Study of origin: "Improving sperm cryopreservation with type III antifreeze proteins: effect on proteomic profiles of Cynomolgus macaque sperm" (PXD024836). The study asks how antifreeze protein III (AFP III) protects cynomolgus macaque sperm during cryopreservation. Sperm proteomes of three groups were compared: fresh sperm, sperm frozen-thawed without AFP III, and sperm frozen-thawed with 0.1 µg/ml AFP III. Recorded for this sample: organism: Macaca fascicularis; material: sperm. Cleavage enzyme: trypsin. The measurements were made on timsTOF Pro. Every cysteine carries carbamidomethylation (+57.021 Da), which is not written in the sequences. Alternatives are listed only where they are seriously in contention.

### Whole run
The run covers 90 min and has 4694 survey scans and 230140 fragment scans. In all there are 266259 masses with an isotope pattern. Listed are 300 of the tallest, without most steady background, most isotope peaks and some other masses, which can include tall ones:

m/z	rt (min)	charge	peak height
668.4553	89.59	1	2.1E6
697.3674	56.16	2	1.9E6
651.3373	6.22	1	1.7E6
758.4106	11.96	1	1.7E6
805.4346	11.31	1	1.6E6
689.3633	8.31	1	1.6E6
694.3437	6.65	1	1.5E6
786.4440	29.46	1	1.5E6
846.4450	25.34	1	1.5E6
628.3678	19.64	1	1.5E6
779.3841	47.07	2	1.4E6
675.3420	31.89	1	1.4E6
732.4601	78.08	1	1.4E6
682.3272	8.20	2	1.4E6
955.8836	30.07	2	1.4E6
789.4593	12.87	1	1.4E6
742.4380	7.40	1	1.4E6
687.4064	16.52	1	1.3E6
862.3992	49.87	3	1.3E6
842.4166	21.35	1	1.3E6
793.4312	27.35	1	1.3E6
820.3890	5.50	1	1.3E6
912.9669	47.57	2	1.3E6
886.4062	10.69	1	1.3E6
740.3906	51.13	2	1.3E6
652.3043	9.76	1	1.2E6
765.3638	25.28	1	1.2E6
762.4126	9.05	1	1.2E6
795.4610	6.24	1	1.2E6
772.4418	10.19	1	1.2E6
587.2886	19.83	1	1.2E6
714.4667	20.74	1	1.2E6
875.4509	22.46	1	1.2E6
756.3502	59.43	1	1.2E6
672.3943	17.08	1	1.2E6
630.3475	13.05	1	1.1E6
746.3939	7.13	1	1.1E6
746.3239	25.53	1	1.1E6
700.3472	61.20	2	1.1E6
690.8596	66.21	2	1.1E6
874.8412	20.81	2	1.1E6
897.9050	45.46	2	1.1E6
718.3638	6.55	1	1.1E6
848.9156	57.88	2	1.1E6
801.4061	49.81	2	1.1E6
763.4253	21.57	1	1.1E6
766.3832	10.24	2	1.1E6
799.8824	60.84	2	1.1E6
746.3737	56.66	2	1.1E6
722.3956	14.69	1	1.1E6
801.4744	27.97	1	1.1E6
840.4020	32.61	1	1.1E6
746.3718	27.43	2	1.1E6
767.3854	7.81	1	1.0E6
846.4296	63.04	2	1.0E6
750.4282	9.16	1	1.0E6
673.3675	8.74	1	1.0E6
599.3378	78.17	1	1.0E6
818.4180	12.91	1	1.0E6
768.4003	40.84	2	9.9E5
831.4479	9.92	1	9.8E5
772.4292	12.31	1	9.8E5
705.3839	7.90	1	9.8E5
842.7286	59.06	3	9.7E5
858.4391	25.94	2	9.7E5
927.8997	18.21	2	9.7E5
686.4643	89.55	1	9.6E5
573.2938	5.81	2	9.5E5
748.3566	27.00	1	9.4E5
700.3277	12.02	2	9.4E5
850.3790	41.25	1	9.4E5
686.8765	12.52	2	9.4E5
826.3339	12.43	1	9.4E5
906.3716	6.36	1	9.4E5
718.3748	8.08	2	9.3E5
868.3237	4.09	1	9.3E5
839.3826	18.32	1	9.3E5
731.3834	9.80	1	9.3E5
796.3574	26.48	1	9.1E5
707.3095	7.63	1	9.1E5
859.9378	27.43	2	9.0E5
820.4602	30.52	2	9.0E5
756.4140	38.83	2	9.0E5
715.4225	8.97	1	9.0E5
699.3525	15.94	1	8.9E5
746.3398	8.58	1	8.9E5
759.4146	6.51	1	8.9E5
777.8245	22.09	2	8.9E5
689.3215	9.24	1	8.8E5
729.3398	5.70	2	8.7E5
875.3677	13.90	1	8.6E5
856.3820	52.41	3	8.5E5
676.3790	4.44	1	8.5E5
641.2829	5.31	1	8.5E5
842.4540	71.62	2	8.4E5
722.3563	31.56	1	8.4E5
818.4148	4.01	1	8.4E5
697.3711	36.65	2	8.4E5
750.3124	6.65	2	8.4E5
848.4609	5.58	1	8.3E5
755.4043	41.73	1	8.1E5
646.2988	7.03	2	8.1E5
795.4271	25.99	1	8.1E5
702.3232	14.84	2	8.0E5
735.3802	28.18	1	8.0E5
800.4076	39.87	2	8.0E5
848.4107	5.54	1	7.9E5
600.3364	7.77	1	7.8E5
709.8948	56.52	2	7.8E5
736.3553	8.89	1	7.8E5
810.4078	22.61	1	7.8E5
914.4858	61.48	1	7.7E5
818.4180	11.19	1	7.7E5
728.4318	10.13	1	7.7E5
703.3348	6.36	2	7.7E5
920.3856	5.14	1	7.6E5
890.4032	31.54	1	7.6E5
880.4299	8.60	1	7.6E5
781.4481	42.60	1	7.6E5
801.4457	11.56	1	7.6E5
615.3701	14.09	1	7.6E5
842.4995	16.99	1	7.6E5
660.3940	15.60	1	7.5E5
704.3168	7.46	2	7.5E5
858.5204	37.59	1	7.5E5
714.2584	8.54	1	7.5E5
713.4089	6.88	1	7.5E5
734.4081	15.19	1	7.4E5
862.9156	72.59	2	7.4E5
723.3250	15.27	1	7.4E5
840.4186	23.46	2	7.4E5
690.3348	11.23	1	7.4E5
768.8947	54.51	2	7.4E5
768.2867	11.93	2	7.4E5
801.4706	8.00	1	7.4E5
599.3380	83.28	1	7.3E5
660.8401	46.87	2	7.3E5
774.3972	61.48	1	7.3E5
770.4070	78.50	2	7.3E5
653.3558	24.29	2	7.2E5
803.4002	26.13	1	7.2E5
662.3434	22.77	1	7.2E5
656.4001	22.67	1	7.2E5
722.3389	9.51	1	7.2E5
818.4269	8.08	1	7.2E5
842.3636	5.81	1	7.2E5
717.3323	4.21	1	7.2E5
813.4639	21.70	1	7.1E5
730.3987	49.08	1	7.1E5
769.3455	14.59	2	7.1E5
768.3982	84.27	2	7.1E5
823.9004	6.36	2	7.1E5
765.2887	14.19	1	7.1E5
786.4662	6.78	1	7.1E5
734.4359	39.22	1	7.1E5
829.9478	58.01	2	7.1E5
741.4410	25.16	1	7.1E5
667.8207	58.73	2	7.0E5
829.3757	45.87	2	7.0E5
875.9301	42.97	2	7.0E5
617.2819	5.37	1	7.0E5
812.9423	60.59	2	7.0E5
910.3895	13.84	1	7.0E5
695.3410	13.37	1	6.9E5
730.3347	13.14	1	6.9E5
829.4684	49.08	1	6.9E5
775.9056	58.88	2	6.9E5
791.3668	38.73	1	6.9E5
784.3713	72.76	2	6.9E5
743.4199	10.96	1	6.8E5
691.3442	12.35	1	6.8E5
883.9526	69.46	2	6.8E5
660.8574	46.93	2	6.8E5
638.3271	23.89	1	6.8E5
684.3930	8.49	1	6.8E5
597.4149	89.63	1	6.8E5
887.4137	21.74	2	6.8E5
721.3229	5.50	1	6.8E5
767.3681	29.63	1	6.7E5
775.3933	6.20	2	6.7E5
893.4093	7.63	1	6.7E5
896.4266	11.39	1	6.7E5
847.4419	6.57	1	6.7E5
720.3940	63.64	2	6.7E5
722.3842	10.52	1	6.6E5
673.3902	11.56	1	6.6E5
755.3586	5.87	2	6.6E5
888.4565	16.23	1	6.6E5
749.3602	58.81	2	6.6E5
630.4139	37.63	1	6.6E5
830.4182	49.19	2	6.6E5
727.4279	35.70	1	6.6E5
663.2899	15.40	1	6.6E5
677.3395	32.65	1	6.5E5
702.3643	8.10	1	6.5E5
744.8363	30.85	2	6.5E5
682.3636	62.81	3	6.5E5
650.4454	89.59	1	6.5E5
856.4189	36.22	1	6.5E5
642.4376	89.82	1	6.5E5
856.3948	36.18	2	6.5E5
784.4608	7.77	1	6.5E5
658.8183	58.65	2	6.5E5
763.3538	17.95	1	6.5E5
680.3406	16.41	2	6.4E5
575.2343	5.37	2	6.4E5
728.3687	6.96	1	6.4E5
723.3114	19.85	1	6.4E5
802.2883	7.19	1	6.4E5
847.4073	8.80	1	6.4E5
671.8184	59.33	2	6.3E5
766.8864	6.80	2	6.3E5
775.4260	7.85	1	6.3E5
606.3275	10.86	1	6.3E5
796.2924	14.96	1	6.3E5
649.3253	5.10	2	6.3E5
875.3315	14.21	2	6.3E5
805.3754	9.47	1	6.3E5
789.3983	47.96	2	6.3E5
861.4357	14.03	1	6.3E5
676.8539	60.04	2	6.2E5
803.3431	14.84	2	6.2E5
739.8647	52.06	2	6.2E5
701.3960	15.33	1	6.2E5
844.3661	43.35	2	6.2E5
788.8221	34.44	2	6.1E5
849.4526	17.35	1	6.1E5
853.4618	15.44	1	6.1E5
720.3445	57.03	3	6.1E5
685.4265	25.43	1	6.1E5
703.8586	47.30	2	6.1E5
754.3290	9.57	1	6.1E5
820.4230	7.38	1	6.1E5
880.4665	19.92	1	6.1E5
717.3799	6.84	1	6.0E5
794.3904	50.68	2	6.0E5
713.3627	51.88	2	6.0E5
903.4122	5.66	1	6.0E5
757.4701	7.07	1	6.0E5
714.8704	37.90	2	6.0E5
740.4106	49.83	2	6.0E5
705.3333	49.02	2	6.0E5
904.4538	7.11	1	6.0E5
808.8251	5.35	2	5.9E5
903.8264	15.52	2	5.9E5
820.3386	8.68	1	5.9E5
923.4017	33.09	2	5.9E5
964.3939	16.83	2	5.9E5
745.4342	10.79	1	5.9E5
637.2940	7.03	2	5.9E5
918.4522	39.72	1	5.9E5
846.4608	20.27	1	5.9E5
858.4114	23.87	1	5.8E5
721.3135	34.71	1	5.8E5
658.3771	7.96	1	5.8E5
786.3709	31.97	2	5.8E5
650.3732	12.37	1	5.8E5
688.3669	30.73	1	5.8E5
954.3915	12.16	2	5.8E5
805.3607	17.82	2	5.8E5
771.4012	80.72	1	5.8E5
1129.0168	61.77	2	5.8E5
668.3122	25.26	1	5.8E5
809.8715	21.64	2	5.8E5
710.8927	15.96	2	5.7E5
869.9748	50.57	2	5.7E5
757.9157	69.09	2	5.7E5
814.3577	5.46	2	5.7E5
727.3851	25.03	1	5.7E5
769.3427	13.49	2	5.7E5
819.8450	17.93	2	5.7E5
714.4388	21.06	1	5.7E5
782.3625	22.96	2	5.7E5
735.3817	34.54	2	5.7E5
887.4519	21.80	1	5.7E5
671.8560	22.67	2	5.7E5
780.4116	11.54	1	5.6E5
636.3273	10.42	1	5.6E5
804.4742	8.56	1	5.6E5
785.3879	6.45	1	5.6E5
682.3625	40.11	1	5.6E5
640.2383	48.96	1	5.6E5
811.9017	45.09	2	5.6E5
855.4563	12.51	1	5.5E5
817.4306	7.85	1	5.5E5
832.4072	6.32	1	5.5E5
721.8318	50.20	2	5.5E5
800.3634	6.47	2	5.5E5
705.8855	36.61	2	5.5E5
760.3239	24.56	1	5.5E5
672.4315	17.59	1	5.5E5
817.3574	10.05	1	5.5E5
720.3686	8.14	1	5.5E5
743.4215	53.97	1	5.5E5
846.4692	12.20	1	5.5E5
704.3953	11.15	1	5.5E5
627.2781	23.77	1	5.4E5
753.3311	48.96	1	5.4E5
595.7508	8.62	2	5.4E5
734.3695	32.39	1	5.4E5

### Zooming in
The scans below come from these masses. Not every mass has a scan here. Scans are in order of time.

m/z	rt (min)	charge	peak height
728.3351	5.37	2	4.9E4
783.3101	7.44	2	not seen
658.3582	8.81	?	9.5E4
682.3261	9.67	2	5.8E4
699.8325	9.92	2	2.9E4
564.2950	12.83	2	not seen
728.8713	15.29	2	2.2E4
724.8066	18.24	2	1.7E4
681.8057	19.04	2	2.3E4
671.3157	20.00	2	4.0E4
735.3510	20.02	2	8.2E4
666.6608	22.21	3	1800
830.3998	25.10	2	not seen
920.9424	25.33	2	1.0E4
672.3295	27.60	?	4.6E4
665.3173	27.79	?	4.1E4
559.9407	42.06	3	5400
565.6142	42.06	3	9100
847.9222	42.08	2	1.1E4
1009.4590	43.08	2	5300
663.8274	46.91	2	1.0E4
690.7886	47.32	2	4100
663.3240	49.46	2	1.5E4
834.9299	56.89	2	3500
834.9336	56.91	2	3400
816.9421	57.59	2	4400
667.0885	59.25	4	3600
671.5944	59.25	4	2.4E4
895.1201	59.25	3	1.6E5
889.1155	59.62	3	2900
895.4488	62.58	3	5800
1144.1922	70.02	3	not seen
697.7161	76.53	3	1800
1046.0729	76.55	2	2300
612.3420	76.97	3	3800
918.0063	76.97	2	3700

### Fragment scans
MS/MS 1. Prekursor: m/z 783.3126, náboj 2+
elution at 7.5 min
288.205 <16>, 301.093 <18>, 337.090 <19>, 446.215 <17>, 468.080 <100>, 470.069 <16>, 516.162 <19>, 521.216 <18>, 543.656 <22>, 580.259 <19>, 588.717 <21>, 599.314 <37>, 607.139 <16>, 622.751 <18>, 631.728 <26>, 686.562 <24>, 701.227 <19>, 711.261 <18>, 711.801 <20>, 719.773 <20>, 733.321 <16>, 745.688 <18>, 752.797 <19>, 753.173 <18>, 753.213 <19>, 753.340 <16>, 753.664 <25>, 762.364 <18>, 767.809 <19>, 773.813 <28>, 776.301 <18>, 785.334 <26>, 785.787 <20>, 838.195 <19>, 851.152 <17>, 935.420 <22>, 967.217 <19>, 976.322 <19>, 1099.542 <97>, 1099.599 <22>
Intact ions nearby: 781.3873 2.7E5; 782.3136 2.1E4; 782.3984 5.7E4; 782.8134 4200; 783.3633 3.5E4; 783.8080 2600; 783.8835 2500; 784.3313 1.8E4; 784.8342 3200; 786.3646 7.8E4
Marked peaks: nothing assigned
Best match: unknown

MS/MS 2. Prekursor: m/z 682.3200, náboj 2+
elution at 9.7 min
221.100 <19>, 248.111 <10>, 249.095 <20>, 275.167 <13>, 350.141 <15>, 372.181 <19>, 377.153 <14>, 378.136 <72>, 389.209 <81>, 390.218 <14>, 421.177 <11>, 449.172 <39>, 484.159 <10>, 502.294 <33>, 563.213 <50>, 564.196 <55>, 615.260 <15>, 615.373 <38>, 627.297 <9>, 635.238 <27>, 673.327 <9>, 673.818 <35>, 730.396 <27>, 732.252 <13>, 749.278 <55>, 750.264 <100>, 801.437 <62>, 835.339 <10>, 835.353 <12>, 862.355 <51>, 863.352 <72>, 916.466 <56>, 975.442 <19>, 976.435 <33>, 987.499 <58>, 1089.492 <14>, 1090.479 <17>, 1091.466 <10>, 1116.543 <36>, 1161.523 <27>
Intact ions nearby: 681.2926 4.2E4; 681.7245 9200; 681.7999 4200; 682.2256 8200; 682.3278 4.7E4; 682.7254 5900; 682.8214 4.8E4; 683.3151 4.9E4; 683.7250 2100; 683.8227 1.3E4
Marked peaks: nothing assigned
Best match: not identified

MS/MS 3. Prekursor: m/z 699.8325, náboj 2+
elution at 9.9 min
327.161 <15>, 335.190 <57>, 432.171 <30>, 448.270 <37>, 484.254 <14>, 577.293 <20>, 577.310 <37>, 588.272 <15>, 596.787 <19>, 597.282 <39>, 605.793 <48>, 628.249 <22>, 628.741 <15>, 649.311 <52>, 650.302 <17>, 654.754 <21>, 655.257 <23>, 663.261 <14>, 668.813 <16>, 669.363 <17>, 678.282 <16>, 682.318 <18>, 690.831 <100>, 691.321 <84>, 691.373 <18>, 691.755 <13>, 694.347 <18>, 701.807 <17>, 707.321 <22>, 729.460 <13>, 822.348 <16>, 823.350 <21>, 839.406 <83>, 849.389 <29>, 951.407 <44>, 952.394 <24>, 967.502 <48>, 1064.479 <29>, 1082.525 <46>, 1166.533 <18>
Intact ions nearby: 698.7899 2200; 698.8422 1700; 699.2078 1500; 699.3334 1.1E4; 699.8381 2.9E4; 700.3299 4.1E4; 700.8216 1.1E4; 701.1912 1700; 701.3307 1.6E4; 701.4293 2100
Marked peaks:
p-H2O 2+: 690.831
p-NH3 2+: 691.321
y7: 839.406
y3: 335.190
y11 2+: 649.311
y8: 967.502
y10 2+: 605.793
y9: 1082.525
b8: 951.407
y10-NH3 2+: 597.282
y4: 448.270
y5: 577.310
b4: 432.171
b9: 1064.479
b6: 707.321
y10-H2O 2+: 596.787
b7: 822.348
y8 2+: 484.254
Best match: TSQDKFDEITSK
Estimated confidence: 0.99

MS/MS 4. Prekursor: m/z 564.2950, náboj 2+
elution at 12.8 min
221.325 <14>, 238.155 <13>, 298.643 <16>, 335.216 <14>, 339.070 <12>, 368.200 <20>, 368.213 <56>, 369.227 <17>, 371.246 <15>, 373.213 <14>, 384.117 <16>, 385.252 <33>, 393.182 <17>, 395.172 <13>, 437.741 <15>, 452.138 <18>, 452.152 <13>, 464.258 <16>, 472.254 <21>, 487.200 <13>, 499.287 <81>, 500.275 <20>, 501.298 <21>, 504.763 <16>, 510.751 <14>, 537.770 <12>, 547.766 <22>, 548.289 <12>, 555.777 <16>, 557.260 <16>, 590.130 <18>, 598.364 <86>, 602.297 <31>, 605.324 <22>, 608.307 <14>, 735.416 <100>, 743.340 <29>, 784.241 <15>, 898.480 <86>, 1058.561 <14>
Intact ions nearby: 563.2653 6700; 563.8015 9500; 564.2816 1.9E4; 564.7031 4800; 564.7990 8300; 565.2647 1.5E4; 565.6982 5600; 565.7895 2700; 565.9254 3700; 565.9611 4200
Marked peaks:
y6: 735.416
y5: 598.364
y7: 898.480
y6 2+: 368.213
y3: 385.252
b6: 743.340
p-NH3 2+: 555.777
Best match: TQYHVNPLR
Estimated confidence: 0.98

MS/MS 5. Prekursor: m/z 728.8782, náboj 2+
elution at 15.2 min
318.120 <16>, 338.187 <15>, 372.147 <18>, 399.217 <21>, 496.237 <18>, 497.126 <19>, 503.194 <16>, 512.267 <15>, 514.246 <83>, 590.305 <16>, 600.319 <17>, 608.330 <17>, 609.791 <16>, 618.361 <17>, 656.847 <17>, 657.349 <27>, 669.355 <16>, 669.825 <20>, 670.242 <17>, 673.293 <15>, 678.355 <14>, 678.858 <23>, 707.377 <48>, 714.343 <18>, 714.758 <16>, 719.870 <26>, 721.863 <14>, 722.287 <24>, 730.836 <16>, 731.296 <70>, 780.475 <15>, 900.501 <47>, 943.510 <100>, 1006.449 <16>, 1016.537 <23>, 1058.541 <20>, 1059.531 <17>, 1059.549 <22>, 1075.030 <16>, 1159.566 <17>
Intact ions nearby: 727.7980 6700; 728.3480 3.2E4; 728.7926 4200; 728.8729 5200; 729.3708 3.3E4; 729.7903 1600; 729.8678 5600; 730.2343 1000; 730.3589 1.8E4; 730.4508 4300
Marked peaks:
y9: 943.510
b5: 514.246
y6-NH3: 657.349
p-H2O 2+: 719.870
y13 2+ iso1: 678.858
y10 iso1: 1059.549
b4: 399.217
y10: 1058.541
b5-H2O: 496.237
y13-H2O 2+: 669.355
y13 2+: 678.355
Best match: TPVTDPATGAVK[Carbamyl]EK
Estimated confidence: 0.25
Alternative assignments: TPVTDPATGAVKEK[Carbamyl] (prob. 0.10)

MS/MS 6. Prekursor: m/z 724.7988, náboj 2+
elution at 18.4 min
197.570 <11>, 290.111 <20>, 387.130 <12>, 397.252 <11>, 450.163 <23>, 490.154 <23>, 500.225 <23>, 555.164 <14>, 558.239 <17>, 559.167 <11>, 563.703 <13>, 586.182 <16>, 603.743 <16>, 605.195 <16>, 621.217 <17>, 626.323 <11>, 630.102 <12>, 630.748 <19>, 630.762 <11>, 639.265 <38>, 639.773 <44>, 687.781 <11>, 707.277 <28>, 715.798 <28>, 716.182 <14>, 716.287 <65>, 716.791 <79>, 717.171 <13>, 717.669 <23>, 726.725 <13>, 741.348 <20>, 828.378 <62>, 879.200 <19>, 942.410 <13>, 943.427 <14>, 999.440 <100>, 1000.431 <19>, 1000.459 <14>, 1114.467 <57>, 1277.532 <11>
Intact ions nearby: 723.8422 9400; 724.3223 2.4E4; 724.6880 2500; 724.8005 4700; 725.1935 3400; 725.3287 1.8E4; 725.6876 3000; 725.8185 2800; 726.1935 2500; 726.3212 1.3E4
Marked peaks:
y9: 999.440
p-NH3 2+ iso1: 716.791
p-NH3 2+: 716.287
y7: 828.378
y10: 1114.467
y11 2+ iso1: 639.773
y11 2+: 639.265
p-H2O 2+: 715.798
b4: 450.163
b5-NH3: 490.154
y9 2+: 500.225
y6: 741.348
b6: 621.217
y8: 942.410
y3: 397.252
y12-NH3 2+: 687.781
y5: 626.323
y11-NH3 2+: 630.762
y11: 1277.532
Best match: GNYDGNSDNDHLK
Estimated confidence: 0.99

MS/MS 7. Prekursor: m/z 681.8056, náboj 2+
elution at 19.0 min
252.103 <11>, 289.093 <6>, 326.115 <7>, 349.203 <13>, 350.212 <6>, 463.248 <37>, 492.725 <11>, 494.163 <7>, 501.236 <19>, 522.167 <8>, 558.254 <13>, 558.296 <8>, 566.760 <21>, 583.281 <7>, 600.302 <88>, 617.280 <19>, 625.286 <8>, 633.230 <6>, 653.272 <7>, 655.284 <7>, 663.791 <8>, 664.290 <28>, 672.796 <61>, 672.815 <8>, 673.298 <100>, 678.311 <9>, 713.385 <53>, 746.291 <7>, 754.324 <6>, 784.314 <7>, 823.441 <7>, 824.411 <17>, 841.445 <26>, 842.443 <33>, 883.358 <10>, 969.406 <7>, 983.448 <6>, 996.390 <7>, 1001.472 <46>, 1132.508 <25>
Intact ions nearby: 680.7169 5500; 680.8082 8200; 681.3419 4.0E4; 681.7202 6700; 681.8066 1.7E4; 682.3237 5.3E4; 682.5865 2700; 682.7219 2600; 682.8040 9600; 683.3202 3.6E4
Marked peaks:
p-NH3 2+: 673.298
y5: 600.302
p-H2O 2+: 672.796
y6: 713.385
y8: 1001.472
y4: 463.248
y7: 841.445
y9: 1132.508
y9 2+: 566.760
y10 2+: 617.280
y8 2+: 501.236
y7-NH3: 824.411
y3: 349.203
y9-NH3 2+: 558.254
y8-NH3 2+: 492.725
b4: 522.167
y7-H2O: 823.441
y5-NH3: 583.281
b8-H2O: 996.390
internal CQ: 289.093
y8-H2O: 983.448
Best match: ETMCQLHNTTK
Estimated confidence: 0.99

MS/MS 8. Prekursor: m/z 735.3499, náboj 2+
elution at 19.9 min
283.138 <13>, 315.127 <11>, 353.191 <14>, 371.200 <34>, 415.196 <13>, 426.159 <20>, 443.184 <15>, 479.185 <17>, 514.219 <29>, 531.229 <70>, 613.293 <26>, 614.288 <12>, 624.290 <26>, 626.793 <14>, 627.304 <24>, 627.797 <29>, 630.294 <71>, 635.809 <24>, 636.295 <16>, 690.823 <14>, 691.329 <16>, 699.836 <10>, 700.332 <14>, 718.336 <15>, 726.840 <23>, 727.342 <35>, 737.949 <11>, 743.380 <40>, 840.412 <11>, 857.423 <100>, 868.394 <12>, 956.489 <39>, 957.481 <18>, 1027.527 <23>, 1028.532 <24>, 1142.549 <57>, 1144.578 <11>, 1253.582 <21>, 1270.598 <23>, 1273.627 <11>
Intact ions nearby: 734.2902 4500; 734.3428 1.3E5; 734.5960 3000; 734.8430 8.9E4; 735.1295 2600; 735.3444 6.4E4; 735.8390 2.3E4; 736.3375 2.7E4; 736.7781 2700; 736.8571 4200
Marked peaks:
y7: 857.423
y5: 630.294
y4: 531.229
y10: 1142.549
y6: 743.380
y8: 956.489
p-NH3 2+ iso1: 727.342
y3: 371.200
b5: 514.219
b6: 613.293
y9 iso1: 1028.532
y11 2+: 635.809
y11: 1270.598
y9: 1027.527
p-NH3 2+: 726.840
y11-NH3: 1253.582
b4-NH3: 426.159
y12-NH3 2+: 691.329
b4: 443.184
y3-H2O: 353.191
y12-H2O 2+: 690.823
y12 2+ iso1: 700.332
b8: 840.412
internal QDA: 315.127
y12 2+: 699.836
Best match: AQQDAVNIVCHSK
Estimated confidence: 0.99

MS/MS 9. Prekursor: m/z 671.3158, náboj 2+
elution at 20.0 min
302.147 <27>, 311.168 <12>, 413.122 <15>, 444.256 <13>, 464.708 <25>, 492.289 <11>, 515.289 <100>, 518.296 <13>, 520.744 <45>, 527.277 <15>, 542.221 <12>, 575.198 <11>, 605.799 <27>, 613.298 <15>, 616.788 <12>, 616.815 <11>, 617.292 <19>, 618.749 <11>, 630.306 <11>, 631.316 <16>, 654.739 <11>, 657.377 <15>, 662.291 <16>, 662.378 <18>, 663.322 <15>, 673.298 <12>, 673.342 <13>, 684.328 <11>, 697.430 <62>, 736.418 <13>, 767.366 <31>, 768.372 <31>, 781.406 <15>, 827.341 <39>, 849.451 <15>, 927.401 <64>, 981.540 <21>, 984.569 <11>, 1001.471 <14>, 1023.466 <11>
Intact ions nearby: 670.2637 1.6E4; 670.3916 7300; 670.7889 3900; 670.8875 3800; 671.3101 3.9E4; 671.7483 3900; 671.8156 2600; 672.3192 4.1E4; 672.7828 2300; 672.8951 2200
Marked peaks:
y5: 515.289
y8: 927.401
y9 2+: 520.744
b7: 827.341
y7: 767.366
y3-NH3: 302.147
y11 2+: 605.799
internal CHD: 413.122
y6-NH3: 613.298
y6: 630.306
b9: 1023.466
Best match: MGLLCHDPVGSR
Estimated confidence: 0.99

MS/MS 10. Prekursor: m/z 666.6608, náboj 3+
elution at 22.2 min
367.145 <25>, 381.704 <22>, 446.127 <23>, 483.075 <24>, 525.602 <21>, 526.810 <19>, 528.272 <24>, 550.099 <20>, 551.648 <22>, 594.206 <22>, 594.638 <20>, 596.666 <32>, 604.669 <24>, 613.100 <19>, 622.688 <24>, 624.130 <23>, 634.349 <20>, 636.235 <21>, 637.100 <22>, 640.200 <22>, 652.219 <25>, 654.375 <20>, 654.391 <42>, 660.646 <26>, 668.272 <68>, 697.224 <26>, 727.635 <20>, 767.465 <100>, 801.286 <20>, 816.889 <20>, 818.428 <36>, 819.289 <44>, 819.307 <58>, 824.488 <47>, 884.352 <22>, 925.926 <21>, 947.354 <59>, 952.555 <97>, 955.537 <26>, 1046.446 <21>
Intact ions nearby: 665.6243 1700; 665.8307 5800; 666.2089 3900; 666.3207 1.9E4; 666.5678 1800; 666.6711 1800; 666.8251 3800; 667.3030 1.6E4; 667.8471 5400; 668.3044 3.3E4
Marked peaks:
b7: 767.465
b9: 952.555
y5-CH4SO: 668.272
y7: 947.354
y6: 819.307
b8: 824.488
b6: 654.391
y8: 1046.446
y6-H2O: 801.286
Best match: IRPISSIGQVQSYM[Oxidation]EHH
Estimated confidence: 0.90

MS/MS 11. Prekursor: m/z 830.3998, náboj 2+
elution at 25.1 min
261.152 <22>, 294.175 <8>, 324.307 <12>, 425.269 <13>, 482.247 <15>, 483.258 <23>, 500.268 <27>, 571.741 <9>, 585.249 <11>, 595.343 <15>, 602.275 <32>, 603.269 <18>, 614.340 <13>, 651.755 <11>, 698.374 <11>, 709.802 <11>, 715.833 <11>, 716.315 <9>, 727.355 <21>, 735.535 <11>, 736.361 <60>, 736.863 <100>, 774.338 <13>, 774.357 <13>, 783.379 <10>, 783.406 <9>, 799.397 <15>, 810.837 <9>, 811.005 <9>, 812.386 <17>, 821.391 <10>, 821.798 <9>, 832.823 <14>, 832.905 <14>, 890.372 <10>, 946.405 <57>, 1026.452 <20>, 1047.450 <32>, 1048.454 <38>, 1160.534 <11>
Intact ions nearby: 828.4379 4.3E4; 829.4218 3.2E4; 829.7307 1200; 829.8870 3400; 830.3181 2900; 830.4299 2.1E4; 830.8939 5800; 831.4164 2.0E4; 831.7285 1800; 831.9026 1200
Marked peaks:
y14 2+ iso1: 736.863
y14 2+: 736.361
y9: 946.405
y10 iso1: 1048.454
y5: 602.275
y10: 1047.450
b5: 500.268
y2: 261.152
y14-H2O 2+: 727.355
b6-H2O: 595.343
internal PTLL: 425.269
y7: 774.357
y11: 1160.534
y5-NH3: 585.249
p-H2O 2+: 821.391
Best match: STPTLLTGDTAPEDNK
Estimated confidence: 0.90

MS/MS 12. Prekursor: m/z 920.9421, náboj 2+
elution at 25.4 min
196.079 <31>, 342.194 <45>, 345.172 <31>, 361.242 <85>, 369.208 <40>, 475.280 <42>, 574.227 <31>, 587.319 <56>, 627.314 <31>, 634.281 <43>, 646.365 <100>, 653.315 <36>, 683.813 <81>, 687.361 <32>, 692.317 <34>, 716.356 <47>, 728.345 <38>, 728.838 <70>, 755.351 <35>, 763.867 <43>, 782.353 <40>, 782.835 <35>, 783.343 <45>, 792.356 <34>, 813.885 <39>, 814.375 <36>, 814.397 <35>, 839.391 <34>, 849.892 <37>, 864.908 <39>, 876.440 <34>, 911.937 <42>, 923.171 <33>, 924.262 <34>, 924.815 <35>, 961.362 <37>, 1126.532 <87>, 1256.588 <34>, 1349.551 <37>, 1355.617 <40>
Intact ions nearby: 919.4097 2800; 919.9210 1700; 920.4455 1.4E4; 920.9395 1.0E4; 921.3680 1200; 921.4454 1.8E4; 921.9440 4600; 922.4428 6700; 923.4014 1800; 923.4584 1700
Marked peaks:
y6: 646.365
y11: 1126.532
y3: 361.242
y13-NH3 2+: 683.813
b16-NH3 2+ iso1: 783.343
p-H2O 2+: 911.937
b4-H2O: 369.208
b16-H2O 2+: 782.353
y16 2+: 813.885
b8-NH3: 755.351
b16-NH3 2+: 782.835
y13 2+: 692.317
b17-NH3 2+: 839.391
internal TTAA: 345.172
Best match: LTTAAQEGGHNDGVETIK
Estimated confidence: 0.70

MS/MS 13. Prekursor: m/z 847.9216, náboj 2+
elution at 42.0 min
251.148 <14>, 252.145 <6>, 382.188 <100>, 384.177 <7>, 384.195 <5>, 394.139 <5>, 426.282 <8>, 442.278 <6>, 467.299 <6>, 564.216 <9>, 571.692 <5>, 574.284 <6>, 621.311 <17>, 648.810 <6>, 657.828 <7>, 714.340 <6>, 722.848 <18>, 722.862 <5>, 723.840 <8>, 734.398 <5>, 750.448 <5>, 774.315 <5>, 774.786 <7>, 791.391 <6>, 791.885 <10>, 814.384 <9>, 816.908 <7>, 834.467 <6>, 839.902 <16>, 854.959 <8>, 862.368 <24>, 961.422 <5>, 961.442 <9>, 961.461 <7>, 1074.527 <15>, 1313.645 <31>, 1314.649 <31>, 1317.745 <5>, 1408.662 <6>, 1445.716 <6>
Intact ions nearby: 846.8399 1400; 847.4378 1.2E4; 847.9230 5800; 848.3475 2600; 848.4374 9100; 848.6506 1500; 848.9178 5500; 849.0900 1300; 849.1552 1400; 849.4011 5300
Marked peaks:
b3: 382.188
y12 iso1: 1314.649
y12: 1313.645
y7: 862.368
b6: 621.311
y9: 1074.527
b2: 251.148
y4: 564.216
y8: 961.461
y14 2+: 791.391
y12-NH3 2+: 648.810
y13-NH3 2+: 714.340
y13 2+: 722.862
b7: 734.398
y6-NH3: 774.315
Best match: IHMPAALVANLCDNR
Estimated confidence: 0.99

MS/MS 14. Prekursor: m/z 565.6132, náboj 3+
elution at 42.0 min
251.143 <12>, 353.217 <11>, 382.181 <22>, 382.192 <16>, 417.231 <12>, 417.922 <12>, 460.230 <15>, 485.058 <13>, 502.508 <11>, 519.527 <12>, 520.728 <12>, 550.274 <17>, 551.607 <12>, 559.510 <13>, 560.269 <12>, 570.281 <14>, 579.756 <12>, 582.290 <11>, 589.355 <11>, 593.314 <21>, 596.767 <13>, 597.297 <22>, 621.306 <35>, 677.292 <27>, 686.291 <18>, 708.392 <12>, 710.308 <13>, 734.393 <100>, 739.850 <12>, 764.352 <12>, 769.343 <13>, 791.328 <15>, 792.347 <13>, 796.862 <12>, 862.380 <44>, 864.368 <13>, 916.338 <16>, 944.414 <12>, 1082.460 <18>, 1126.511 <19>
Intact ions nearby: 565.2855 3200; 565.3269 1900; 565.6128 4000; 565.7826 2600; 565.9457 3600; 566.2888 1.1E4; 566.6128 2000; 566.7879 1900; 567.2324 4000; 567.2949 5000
The same neutral mass as scan 13, at another charge and at about the same time. The peaks in common include scan 13's b2, b3, b6, b7 and y7.
Marked peaks:
b7: 734.393
y7: 862.380
b6: 621.306
y5: 677.292
a6: 593.314
b5: 550.274
b3: 382.192
y6: 791.328
b8 2+: 417.231
y8-NH3: 944.414
b2: 251.143
internal PAAL: 353.217
Best match: IHMPAALVANLCDNR
Estimated confidence: 0.90

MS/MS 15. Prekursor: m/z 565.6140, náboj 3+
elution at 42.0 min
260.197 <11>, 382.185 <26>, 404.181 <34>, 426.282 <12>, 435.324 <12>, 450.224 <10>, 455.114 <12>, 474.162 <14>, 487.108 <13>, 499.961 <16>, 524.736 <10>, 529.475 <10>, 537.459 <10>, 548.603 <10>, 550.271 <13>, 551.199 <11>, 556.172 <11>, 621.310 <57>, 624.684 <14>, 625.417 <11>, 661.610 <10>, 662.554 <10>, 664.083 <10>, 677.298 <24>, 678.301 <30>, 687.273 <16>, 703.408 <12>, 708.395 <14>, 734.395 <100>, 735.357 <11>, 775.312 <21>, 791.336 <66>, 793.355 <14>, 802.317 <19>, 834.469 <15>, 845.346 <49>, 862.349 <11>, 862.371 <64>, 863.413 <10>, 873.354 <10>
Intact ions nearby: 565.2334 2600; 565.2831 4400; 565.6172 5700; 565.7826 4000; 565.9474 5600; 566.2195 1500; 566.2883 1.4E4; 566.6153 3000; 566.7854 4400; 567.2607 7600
Same precursor as scan 14 and at about the same time. The peaks in common include that scan's b3, b5, b6, b7, y5, y6 and y7.
Marked peaks:
b7: 734.395
y6: 791.336
y7: 862.371
b6: 621.310
y7-NH3: 845.346
y3: 404.181
b3: 382.185
y5: 677.298
b5: 550.271
Best match: IHMPAALVANLCDNR
Estimated confidence: 0.99

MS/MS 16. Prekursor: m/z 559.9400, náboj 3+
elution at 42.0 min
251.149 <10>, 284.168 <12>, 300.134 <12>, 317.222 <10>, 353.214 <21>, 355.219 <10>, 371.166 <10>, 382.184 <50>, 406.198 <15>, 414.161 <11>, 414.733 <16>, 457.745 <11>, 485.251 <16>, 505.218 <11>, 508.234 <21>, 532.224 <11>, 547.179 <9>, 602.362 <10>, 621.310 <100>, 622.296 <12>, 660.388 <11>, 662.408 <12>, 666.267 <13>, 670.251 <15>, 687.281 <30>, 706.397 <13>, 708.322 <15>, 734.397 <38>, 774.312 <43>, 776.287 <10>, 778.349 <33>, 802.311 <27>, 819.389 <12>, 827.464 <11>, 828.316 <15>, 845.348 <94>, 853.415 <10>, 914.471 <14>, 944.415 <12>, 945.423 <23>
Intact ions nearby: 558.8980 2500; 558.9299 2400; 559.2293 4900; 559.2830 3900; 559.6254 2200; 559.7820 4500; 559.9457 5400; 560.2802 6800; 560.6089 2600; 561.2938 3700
Marked peaks:
b6: 621.310
y7: 845.348
b3: 382.184
y6: 774.312
b7: 734.397
internal PAAL: 353.214
y7-NH3: 828.316
a7: 706.397
internal MPA: 300.134
y8: 944.415
b2: 251.149
Best match: IHMPAALVANLCDN[Ammonia-loss]R
Estimated confidence: 0.30
Alternative assignments: IHMPAALVAN[Ammonia-loss]LCDNR (prob. 0.10)

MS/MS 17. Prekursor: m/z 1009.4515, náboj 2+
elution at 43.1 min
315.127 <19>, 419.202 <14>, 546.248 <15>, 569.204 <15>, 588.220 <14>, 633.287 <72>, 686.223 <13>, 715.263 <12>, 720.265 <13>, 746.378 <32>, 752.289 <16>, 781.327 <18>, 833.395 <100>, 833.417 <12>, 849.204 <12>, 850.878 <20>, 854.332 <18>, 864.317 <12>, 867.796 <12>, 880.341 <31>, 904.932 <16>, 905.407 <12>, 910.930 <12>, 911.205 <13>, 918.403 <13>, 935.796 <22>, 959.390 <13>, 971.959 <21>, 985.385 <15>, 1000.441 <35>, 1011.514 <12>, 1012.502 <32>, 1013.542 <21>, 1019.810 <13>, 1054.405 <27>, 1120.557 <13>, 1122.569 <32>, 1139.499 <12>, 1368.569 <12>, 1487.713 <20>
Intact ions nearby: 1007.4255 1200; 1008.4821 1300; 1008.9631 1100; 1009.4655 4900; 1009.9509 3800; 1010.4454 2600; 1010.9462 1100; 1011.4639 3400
Marked peaks:
y6: 633.287
p-H2O 2+: 1000.441
y7: 746.378
b8-H2O: 880.341
b10-H2O: 1054.405
y14: 1487.713
b3: 315.127
b9: 985.385
b6: 588.220
y11: 1120.557
b13-NH3: 1368.569
y8: 833.417
Best match: EANSEGYFSSLSLSQEGGR
Estimated confidence: 0.90

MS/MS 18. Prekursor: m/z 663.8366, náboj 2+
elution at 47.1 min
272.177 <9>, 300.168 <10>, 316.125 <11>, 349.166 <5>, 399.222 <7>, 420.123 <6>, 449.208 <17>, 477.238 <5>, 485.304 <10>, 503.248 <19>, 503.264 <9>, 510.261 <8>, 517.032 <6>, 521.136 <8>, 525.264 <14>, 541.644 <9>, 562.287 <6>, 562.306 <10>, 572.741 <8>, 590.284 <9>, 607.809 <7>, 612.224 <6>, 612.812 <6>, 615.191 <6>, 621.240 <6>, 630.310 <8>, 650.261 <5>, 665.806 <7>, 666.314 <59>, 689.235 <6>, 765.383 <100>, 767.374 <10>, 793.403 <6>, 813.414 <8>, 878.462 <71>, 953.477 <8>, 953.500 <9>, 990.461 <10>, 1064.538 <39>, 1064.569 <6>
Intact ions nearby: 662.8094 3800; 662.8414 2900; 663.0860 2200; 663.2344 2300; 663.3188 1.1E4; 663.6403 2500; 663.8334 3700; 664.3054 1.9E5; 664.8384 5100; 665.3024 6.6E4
Marked peaks:
y6: 765.383
y7: 878.462
y5: 666.314
y8: 1064.538
b3: 449.208
b4: 562.306
internal WL: 300.168
y4: 503.264
b7: 953.477
Best match: YVWLVYEQAR
Estimated confidence: 0.99

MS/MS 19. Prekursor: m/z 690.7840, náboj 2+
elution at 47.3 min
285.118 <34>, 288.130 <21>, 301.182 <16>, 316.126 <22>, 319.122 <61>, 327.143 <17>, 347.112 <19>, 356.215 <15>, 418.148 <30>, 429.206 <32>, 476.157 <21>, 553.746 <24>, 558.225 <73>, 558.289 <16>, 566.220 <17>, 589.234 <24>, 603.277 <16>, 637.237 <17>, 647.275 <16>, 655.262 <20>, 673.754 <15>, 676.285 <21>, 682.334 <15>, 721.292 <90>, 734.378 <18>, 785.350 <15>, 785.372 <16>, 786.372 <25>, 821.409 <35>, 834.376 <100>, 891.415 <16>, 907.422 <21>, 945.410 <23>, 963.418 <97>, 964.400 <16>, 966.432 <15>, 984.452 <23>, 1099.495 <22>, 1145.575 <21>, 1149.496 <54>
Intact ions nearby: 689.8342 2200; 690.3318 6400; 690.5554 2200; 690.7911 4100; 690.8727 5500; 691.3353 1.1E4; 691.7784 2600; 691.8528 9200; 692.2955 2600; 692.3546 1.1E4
Marked peaks:
y6: 834.376
y7: 963.418
y5: 721.292
y4: 558.225
internal CW-CO: 319.122
y8: 1149.496
y2: 285.118
b3: 418.148
y7-H2O: 945.410
internal WE: 316.126
internal CWE: 476.157
internal WE-CO: 288.130
y9 2+: 655.262
internal CW: 347.112
internal ELYC: 566.220
Best match: ACWELYCLEH
Estimated confidence: 0.99

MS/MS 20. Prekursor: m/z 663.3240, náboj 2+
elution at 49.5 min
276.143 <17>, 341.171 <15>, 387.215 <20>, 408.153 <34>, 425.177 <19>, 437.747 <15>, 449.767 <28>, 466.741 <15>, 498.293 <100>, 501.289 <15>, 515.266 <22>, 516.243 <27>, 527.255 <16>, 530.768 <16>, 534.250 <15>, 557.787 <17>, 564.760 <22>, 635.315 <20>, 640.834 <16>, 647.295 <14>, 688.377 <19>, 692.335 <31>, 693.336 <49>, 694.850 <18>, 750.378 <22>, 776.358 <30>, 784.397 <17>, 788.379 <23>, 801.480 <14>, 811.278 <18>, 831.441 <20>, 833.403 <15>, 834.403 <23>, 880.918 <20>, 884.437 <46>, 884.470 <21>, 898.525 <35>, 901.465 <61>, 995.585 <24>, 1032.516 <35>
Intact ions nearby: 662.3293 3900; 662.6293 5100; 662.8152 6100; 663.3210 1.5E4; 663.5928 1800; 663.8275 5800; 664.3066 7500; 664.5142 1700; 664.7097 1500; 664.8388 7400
Marked peaks:
b8: 901.465
b8-NH3: 884.437
b9: 1032.516
y3-NH3: 408.153
y6: 692.335
y7-NH3: 776.358
b4-NH3: 516.243
b7: 788.379
b4-H2O: 515.266
Best match: QKFETPGIMQF
Estimated confidence: 0.55

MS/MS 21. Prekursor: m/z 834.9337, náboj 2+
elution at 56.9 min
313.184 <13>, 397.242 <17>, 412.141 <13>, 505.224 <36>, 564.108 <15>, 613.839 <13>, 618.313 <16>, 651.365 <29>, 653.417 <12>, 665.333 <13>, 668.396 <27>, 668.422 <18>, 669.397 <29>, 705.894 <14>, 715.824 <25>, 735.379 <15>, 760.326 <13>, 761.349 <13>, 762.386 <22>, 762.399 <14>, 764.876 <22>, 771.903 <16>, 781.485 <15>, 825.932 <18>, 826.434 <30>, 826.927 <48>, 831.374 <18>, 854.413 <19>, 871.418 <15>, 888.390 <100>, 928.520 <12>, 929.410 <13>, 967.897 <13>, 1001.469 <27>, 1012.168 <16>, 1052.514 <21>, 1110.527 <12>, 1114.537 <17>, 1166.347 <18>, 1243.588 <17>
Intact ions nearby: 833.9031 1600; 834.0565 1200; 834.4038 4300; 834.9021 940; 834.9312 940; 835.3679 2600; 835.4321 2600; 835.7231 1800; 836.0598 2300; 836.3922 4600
Marked peaks:
y8: 888.390
p-NH3 2+: 826.434
b6-NH3: 651.365
b6: 668.396
y9: 1001.469
b10-NH3: 1052.514
p-H2O 2+: 825.932
y7: 831.374
y11: 1243.588
y10: 1114.537
y13 2+: 735.379
b7: 781.485
y14-NH3 2+: 762.399
y6: 760.326
b3: 313.184
Best match: QALLELLGACQEAPR
Estimated confidence: 0.99

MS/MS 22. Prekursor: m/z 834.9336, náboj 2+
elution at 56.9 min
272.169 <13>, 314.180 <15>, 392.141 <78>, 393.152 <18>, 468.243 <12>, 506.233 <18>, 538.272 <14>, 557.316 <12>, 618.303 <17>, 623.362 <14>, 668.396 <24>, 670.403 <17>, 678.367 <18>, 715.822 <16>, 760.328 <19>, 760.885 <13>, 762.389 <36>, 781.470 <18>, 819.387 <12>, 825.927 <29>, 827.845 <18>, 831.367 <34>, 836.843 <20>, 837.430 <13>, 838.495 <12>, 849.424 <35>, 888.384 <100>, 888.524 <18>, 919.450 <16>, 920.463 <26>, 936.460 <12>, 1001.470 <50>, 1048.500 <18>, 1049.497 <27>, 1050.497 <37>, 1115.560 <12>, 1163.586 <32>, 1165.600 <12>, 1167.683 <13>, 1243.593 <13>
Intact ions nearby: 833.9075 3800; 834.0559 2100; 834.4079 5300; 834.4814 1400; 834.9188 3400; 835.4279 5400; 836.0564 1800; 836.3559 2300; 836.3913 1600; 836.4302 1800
The same precursor as scan 21 and at about the same time. Recurring here: scan 21's b6, b7, y6, y7, y8, y9 and y11.
Marked peaks:
y8: 888.384
y9: 1001.470
y14-NH3 2+: 762.389
y7: 831.367
p-H2O 2+: 825.927
b6: 668.396
y6: 760.328
b7: 781.470
b5-NH3: 538.272
y11: 1243.593
y2: 272.169
b8: 838.495
Best match: QALLELLGACQEAPR
Estimated confidence: 0.90

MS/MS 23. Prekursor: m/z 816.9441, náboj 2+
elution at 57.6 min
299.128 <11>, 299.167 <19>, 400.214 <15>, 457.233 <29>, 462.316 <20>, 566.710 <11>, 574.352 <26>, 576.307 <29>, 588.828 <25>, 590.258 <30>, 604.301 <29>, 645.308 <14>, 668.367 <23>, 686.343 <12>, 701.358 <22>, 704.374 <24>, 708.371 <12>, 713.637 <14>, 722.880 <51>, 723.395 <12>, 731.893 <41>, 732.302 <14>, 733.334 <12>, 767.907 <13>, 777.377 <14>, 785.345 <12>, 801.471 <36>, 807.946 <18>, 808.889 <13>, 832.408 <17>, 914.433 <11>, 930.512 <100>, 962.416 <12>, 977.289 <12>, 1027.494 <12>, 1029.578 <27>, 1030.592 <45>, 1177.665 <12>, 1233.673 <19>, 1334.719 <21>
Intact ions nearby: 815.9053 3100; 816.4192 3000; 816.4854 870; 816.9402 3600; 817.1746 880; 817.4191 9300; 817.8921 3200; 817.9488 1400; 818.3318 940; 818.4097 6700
Marked peaks:
y8: 930.512
y13-H2O 2+: 722.880
y13 2+: 731.893
y7: 801.471
b5: 457.233
a6: 576.307
b6: 604.301
y9: 1029.578
y5: 574.352
y10 2+: 588.828
y12: 1334.719
b3: 299.167
y11: 1233.673
p-H2O 2+: 807.946
b8: 832.408
b4: 400.214
b7-NH3: 686.343
Best match: VAQTGFVENINSILK
Estimated confidence: 0.99

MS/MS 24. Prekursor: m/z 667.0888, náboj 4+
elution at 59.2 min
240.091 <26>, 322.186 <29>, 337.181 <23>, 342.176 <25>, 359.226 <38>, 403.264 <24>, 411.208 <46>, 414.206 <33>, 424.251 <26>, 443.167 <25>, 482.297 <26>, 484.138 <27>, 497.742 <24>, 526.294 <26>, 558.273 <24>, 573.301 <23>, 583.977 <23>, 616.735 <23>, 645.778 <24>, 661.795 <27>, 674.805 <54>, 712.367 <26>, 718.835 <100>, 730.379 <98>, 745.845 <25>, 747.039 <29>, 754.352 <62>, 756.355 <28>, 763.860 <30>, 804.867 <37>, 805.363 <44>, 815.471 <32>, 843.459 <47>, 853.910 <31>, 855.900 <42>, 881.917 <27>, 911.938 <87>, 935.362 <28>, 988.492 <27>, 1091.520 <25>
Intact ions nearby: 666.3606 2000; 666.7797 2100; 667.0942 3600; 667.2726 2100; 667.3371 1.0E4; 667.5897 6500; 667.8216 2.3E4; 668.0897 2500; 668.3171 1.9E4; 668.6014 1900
Marked peaks:
y14 2+: 718.835
b7: 730.379
y18 2+: 911.938
y15 2+: 754.352
y13-NH3 2+: 674.805
b8: 843.459
y16 2+ iso1: 805.363
y16 2+: 804.867
a8: 815.471
y20-NH3 2+: 988.492
b5: 526.294
b7-H2O: 712.367
y15-NH3 2+: 745.845
y9 2+: 497.742
Best match: VQGQLFGILTTAAQEGGHNDGVET[Dehydrated]IK
Estimated confidence: 0.15
Alternative assignments: VQGQLFGILTTAAQEGGHND[Dehydrated]GVETIK (prob. 0.10); VQGQLFGILTTAAQEGGHNDGVE[Dehydrated]TIK (prob. 0.10)

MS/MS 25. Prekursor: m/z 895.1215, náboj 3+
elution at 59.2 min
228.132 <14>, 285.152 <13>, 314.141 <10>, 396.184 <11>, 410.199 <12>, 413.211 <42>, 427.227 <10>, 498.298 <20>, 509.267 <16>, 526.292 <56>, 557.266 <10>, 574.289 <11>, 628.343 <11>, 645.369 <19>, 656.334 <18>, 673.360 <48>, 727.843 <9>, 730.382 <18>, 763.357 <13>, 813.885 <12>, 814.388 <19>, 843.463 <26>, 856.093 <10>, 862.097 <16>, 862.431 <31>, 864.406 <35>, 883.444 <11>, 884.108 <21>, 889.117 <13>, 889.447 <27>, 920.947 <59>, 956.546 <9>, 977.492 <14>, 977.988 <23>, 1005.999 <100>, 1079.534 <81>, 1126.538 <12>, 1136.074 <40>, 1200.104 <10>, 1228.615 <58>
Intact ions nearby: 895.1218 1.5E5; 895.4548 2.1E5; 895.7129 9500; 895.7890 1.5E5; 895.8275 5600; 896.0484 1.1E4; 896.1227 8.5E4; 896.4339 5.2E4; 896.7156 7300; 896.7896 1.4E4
Marked peaks:
y20 2+: 1005.999
y21 2+: 1079.534
y18 2+: 920.947
y24 2+: 1228.615
b5: 526.292
b6: 673.360
b4: 413.211
y22 2+: 1136.074
y17 2+: 864.406
y25 3+ iso1: 862.431
p-NH3 3+: 889.447
b8: 843.463
y19 2+ iso1: 977.988
a5: 498.298
y16 2+ iso1: 814.388
a6: 645.369
b6-NH3: 656.334
b7: 730.382
b5-NH3: 509.267
y25 3+: 862.097
y19 2+: 977.492
b2: 228.132
b3: 285.152
p-H2O 3+: 889.117
y15 2+: 763.357
y16 2+: 813.885
y11: 1126.538
b4-NH3: 396.184
internal QGQL: 427.227
y23 2+: 1200.104
internal QGQ: 314.141
y14 2+: 727.843
b9: 956.546
Best match: VQGQLFGILTTAAQEGGHNDGVETIK
Estimated confidence: 0.90

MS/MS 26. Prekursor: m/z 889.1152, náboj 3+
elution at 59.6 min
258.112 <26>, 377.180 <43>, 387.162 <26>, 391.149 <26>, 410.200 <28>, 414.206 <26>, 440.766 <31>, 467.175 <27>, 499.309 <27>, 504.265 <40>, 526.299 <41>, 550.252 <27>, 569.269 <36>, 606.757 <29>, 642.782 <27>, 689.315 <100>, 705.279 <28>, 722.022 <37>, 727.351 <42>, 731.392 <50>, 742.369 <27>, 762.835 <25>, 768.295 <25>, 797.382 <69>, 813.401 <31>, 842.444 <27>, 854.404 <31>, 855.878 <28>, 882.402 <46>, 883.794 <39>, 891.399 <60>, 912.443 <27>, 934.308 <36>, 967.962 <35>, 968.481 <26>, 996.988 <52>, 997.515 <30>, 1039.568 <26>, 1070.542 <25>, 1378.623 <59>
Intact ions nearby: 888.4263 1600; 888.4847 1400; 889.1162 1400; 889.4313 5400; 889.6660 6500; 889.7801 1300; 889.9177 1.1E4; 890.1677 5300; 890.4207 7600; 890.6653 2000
Marked peaks:
y20 2+: 996.988
b5: 526.299
y19 2+: 968.481
y21 2+: 1070.542
Best match: VQGQLFGILT[Dehydrated]TAAQEGGHNDGVETIK
Estimated confidence: 0.10
Alternative assignments: VQGQLFGILTT[Dehydrated]AAQEGGHNDGVETIK (prob. 0.10); VQGQLFGILTTAAQEGGHNDGVET[Dehydrated]IK (prob. 0.05)

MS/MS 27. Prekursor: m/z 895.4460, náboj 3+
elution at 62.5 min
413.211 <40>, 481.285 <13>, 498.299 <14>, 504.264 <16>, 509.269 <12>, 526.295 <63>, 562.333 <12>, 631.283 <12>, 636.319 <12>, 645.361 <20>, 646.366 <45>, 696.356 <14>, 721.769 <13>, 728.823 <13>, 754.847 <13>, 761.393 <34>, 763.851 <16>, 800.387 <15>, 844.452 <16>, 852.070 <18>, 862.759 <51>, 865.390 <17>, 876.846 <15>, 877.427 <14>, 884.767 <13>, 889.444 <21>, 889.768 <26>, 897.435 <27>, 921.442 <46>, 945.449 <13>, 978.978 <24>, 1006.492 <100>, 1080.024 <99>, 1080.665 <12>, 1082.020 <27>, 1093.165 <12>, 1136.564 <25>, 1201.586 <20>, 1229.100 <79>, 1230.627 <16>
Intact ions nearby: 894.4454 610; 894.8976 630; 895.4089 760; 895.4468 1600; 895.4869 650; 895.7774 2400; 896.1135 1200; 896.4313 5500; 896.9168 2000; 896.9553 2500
Relative to scan 25, this peptide measures about 0.97 Da heavier. The peaks in common include scan 25's b4 and b5. Moved by the same mass, divided by the ion's charge: scan 25's y15 2+ to 763.851, y18 2+ to 921.442, y20 2+ to 1006.492, y21 2+ to 1080.024, y22 2+ to 1136.564.
Marked peaks:
y20 2+: 1006.492
y21 2+: 1080.024
y24 2+: 1229.100
b5: 526.295
y18 2+: 921.442
y6: 646.366
b4: 413.211
y7: 761.393
p-NH3 3+: 889.768
y22 2+: 1136.564
p-H2O 3+: 889.444
y15 2+: 763.851
a5: 498.299
y15-H2O 2+: 754.847
b5-NH3: 509.269
Best match: VQGQLFGILTTAAQEGGHN[Deamidated]DGVETIK
Estimated confidence: 0.60
Alternative assignments: VQGQLFGILTTAAQ[Deamidated]EGGHNDGVETIK (prob. 0.20)

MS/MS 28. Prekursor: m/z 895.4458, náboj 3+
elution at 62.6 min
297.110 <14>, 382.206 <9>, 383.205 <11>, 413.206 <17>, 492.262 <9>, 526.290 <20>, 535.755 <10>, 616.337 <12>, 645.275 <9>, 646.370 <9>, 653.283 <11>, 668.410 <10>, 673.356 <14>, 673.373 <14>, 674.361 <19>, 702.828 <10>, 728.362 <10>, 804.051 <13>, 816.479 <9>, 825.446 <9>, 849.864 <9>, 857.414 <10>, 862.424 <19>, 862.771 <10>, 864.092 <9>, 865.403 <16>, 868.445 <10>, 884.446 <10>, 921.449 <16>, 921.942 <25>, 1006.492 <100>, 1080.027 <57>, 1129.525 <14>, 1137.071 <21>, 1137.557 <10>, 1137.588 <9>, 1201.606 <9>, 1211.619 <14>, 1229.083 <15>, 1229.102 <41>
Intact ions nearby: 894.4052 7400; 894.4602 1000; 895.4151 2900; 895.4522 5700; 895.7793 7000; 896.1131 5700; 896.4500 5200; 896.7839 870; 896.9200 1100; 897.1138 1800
Against scan 25, the neutral mass is about 0.97 Da heavier. The peaks in common include that scan's b4, b5 and b6. Shifted by that mass, divided by the ion's charge: that scan's y18 2+ to 921.449, y20 2+ to 1006.492, y21 2+ to 1080.027, y24 2+ to 1229.102, y25 3+ to 862.424.
Marked peaks:
y20 2+: 1006.492
y21 2+: 1080.027
y24 2+: 1229.102
y18 2+ iso1: 921.942
b5: 526.290
y25 3+: 862.424
b4: 413.206
y18 2+: 921.449
b6: 673.373
y10 2+: 535.755
b8-H2O: 825.446
y6: 646.370
Best match: VQGQLFGILTTAAQEGGHN[Deamidated]DGVETIK
Estimated confidence: 0.70
Alternative assignments: VQGQLFGILTTAAQ[Deamidated]EGGHNDGVETIK (prob. 0.05)

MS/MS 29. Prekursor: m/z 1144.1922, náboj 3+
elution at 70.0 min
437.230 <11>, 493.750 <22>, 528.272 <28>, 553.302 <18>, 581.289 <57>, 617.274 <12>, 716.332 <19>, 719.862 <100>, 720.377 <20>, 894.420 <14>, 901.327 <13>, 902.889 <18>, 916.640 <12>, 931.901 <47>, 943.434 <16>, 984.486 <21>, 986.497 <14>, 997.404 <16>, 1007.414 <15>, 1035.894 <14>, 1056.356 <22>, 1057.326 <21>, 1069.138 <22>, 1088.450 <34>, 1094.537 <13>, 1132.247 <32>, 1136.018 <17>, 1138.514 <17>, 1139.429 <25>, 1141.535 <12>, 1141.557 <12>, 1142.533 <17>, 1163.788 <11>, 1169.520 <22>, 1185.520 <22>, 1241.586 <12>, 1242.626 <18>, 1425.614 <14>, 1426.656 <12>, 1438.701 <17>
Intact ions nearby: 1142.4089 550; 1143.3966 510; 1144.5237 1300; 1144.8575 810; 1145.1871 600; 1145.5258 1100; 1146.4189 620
Marked peaks:
y14 2+: 719.862
b6: 581.289
y6: 716.332
p-NH3 3+: 1138.514
y14: 1438.701
y18 2+: 943.434
b9: 894.420
y27 2+: 1425.614
b11: 1094.537
y11: 1141.557
b12: 1241.586
Best match: DSPAPLPESTVFSGCQMGMPTVSAPIGDPQSNR
Estimated confidence: 0.90

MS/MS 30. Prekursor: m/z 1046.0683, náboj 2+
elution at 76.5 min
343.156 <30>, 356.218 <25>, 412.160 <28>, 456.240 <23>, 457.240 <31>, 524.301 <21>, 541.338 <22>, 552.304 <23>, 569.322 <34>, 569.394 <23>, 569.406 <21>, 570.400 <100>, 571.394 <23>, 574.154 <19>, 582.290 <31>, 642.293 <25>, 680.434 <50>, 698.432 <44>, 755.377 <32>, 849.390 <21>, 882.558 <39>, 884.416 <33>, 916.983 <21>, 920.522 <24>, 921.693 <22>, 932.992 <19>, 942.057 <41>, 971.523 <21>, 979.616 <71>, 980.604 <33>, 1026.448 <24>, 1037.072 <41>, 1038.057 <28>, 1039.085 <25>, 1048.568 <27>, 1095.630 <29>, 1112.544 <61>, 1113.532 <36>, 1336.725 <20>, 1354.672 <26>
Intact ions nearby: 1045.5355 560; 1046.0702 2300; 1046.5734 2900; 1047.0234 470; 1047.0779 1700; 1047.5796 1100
Marked peaks:
y9: 979.616
b10: 1112.544
y6-H2O: 680.434
y6: 698.432
p-H2O 2+: 1037.072
y8: 882.558
b5: 569.322
b8: 884.416
b7: 755.377
internal ENV: 343.156
b3: 356.218
internal LENV: 456.240
b5-NH3: 552.304
y5: 569.406
y17 2+: 932.992
Best match: LLENVGEELDPALEPVLLK
Estimated confidence: 0.90

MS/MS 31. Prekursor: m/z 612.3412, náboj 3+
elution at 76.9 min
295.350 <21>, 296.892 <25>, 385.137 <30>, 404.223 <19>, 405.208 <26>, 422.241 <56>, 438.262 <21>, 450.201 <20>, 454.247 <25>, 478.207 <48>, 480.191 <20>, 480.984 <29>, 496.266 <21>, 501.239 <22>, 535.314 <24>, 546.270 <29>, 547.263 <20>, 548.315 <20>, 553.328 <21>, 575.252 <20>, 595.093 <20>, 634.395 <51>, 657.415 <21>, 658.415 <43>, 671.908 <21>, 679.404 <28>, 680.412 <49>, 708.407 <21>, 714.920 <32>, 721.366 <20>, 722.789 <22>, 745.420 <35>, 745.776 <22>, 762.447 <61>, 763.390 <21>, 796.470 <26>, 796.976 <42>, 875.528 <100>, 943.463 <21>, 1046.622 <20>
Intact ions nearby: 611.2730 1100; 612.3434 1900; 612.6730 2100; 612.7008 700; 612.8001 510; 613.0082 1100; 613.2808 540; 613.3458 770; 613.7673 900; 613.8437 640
Marked peaks:
y7: 875.528
y6: 762.447
y3: 422.241
y5: 634.395
b5: 478.207
y6-NH3: 745.420
y12 2+: 714.920
y11 2+: 679.404
y3-NH3: 405.208
y4: 535.314
y7 2+: 438.262
b9-NH3: 943.463
b6: 575.252
y8: 1046.622
a6: 547.263
y3-H2O: 404.223
Best match: MAFGAPLTK[Carbamyl]LQVIQFK
Estimated confidence: 0.90

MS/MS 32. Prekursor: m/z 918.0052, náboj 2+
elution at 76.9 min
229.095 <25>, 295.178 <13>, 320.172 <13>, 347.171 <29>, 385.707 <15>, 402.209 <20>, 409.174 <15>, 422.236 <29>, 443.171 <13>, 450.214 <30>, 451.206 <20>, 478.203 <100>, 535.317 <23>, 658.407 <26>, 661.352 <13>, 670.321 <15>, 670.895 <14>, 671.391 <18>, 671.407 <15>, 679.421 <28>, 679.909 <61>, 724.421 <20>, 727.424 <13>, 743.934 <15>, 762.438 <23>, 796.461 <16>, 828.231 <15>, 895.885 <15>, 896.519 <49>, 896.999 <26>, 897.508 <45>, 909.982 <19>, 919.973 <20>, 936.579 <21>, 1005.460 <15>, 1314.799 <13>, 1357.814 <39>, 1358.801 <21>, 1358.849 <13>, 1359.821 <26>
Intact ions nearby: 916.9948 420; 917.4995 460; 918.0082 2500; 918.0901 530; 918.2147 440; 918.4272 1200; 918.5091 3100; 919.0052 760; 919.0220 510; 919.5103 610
Marked peaks:
b5: 478.203
y11: 1357.814
a5: 450.214
y3: 422.236
y11 2+: 679.421
y6: 762.438
y4: 535.317
y11-NH3 2+ iso1: 671.391
b7-H2O: 670.321
y11-NH3 2+: 670.895
Best match: MAFGAPLTK[Carbamyl]LQVIQFK
Estimated confidence: 0.35

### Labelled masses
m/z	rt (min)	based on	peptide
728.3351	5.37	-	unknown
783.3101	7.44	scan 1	unknown
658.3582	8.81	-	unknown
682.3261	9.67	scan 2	unknown
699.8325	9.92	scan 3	TSQDKFDEITSK
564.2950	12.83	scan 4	TQYHVNPLR
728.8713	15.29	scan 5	TPVTDPATGAVK[Carbamyl]EK (only a guess)
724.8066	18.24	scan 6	GNYDGNSDNDHLK
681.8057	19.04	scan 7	ETMCQLHNTTK
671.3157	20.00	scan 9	MGLLCHDPVGSR
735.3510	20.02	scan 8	AQQDAVNIVCHSK
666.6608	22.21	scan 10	IRPISSIGQVQSYM[Oxidation]EHH
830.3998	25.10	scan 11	STPTLLTGDTAPEDNK
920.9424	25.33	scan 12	LTTAAQEGGHNDGVETIK (uncertain)
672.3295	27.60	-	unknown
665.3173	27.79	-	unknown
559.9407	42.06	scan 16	IHMPAALVANLCDN[Ammonia-loss]R (only a guess)
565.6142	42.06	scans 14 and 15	IHMPAALVANLCDNR
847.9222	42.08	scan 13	IHMPAALVANLCDNR
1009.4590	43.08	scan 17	EANSEGYFSSLSLSQEGGR
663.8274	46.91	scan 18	YVWLVYEQAR
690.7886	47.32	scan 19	ACWELYCLEH
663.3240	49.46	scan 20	QKFETPGIMQF (uncertain)
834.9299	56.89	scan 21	QALLELLGACQEAPR
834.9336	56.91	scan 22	QALLELLGACQEAPR
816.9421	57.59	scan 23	VAQTGFVENINSILK
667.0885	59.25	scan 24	VQGQLFGILTTAAQEGGHNDGVET[Dehydrated]IK (only a guess)
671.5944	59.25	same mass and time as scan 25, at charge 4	VQGQLFGILTTAAQEGGHNDGVETIK
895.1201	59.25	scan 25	VQGQLFGILTTAAQEGGHNDGVETIK
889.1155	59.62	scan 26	VQGQLFGILT[Dehydrated]TAAQEGGHNDGVETIK (only a guess)
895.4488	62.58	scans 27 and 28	VQGQLFGILTTAAQEGGHN[Deamidated]DGVETIK (uncertain)
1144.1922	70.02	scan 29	DSPAPLPESTVFSGCQMGMPTVSAPIGDPQSNR
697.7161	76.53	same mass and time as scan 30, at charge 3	LLENVGEELDPALEPVLLK
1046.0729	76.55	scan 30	LLENVGEELDPALEPVLLK
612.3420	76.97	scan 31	MAFGAPLTK[Carbamyl]LQVIQFK
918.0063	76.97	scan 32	MAFGAPLTK[Carbamyl]LQVIQFK (only a guess)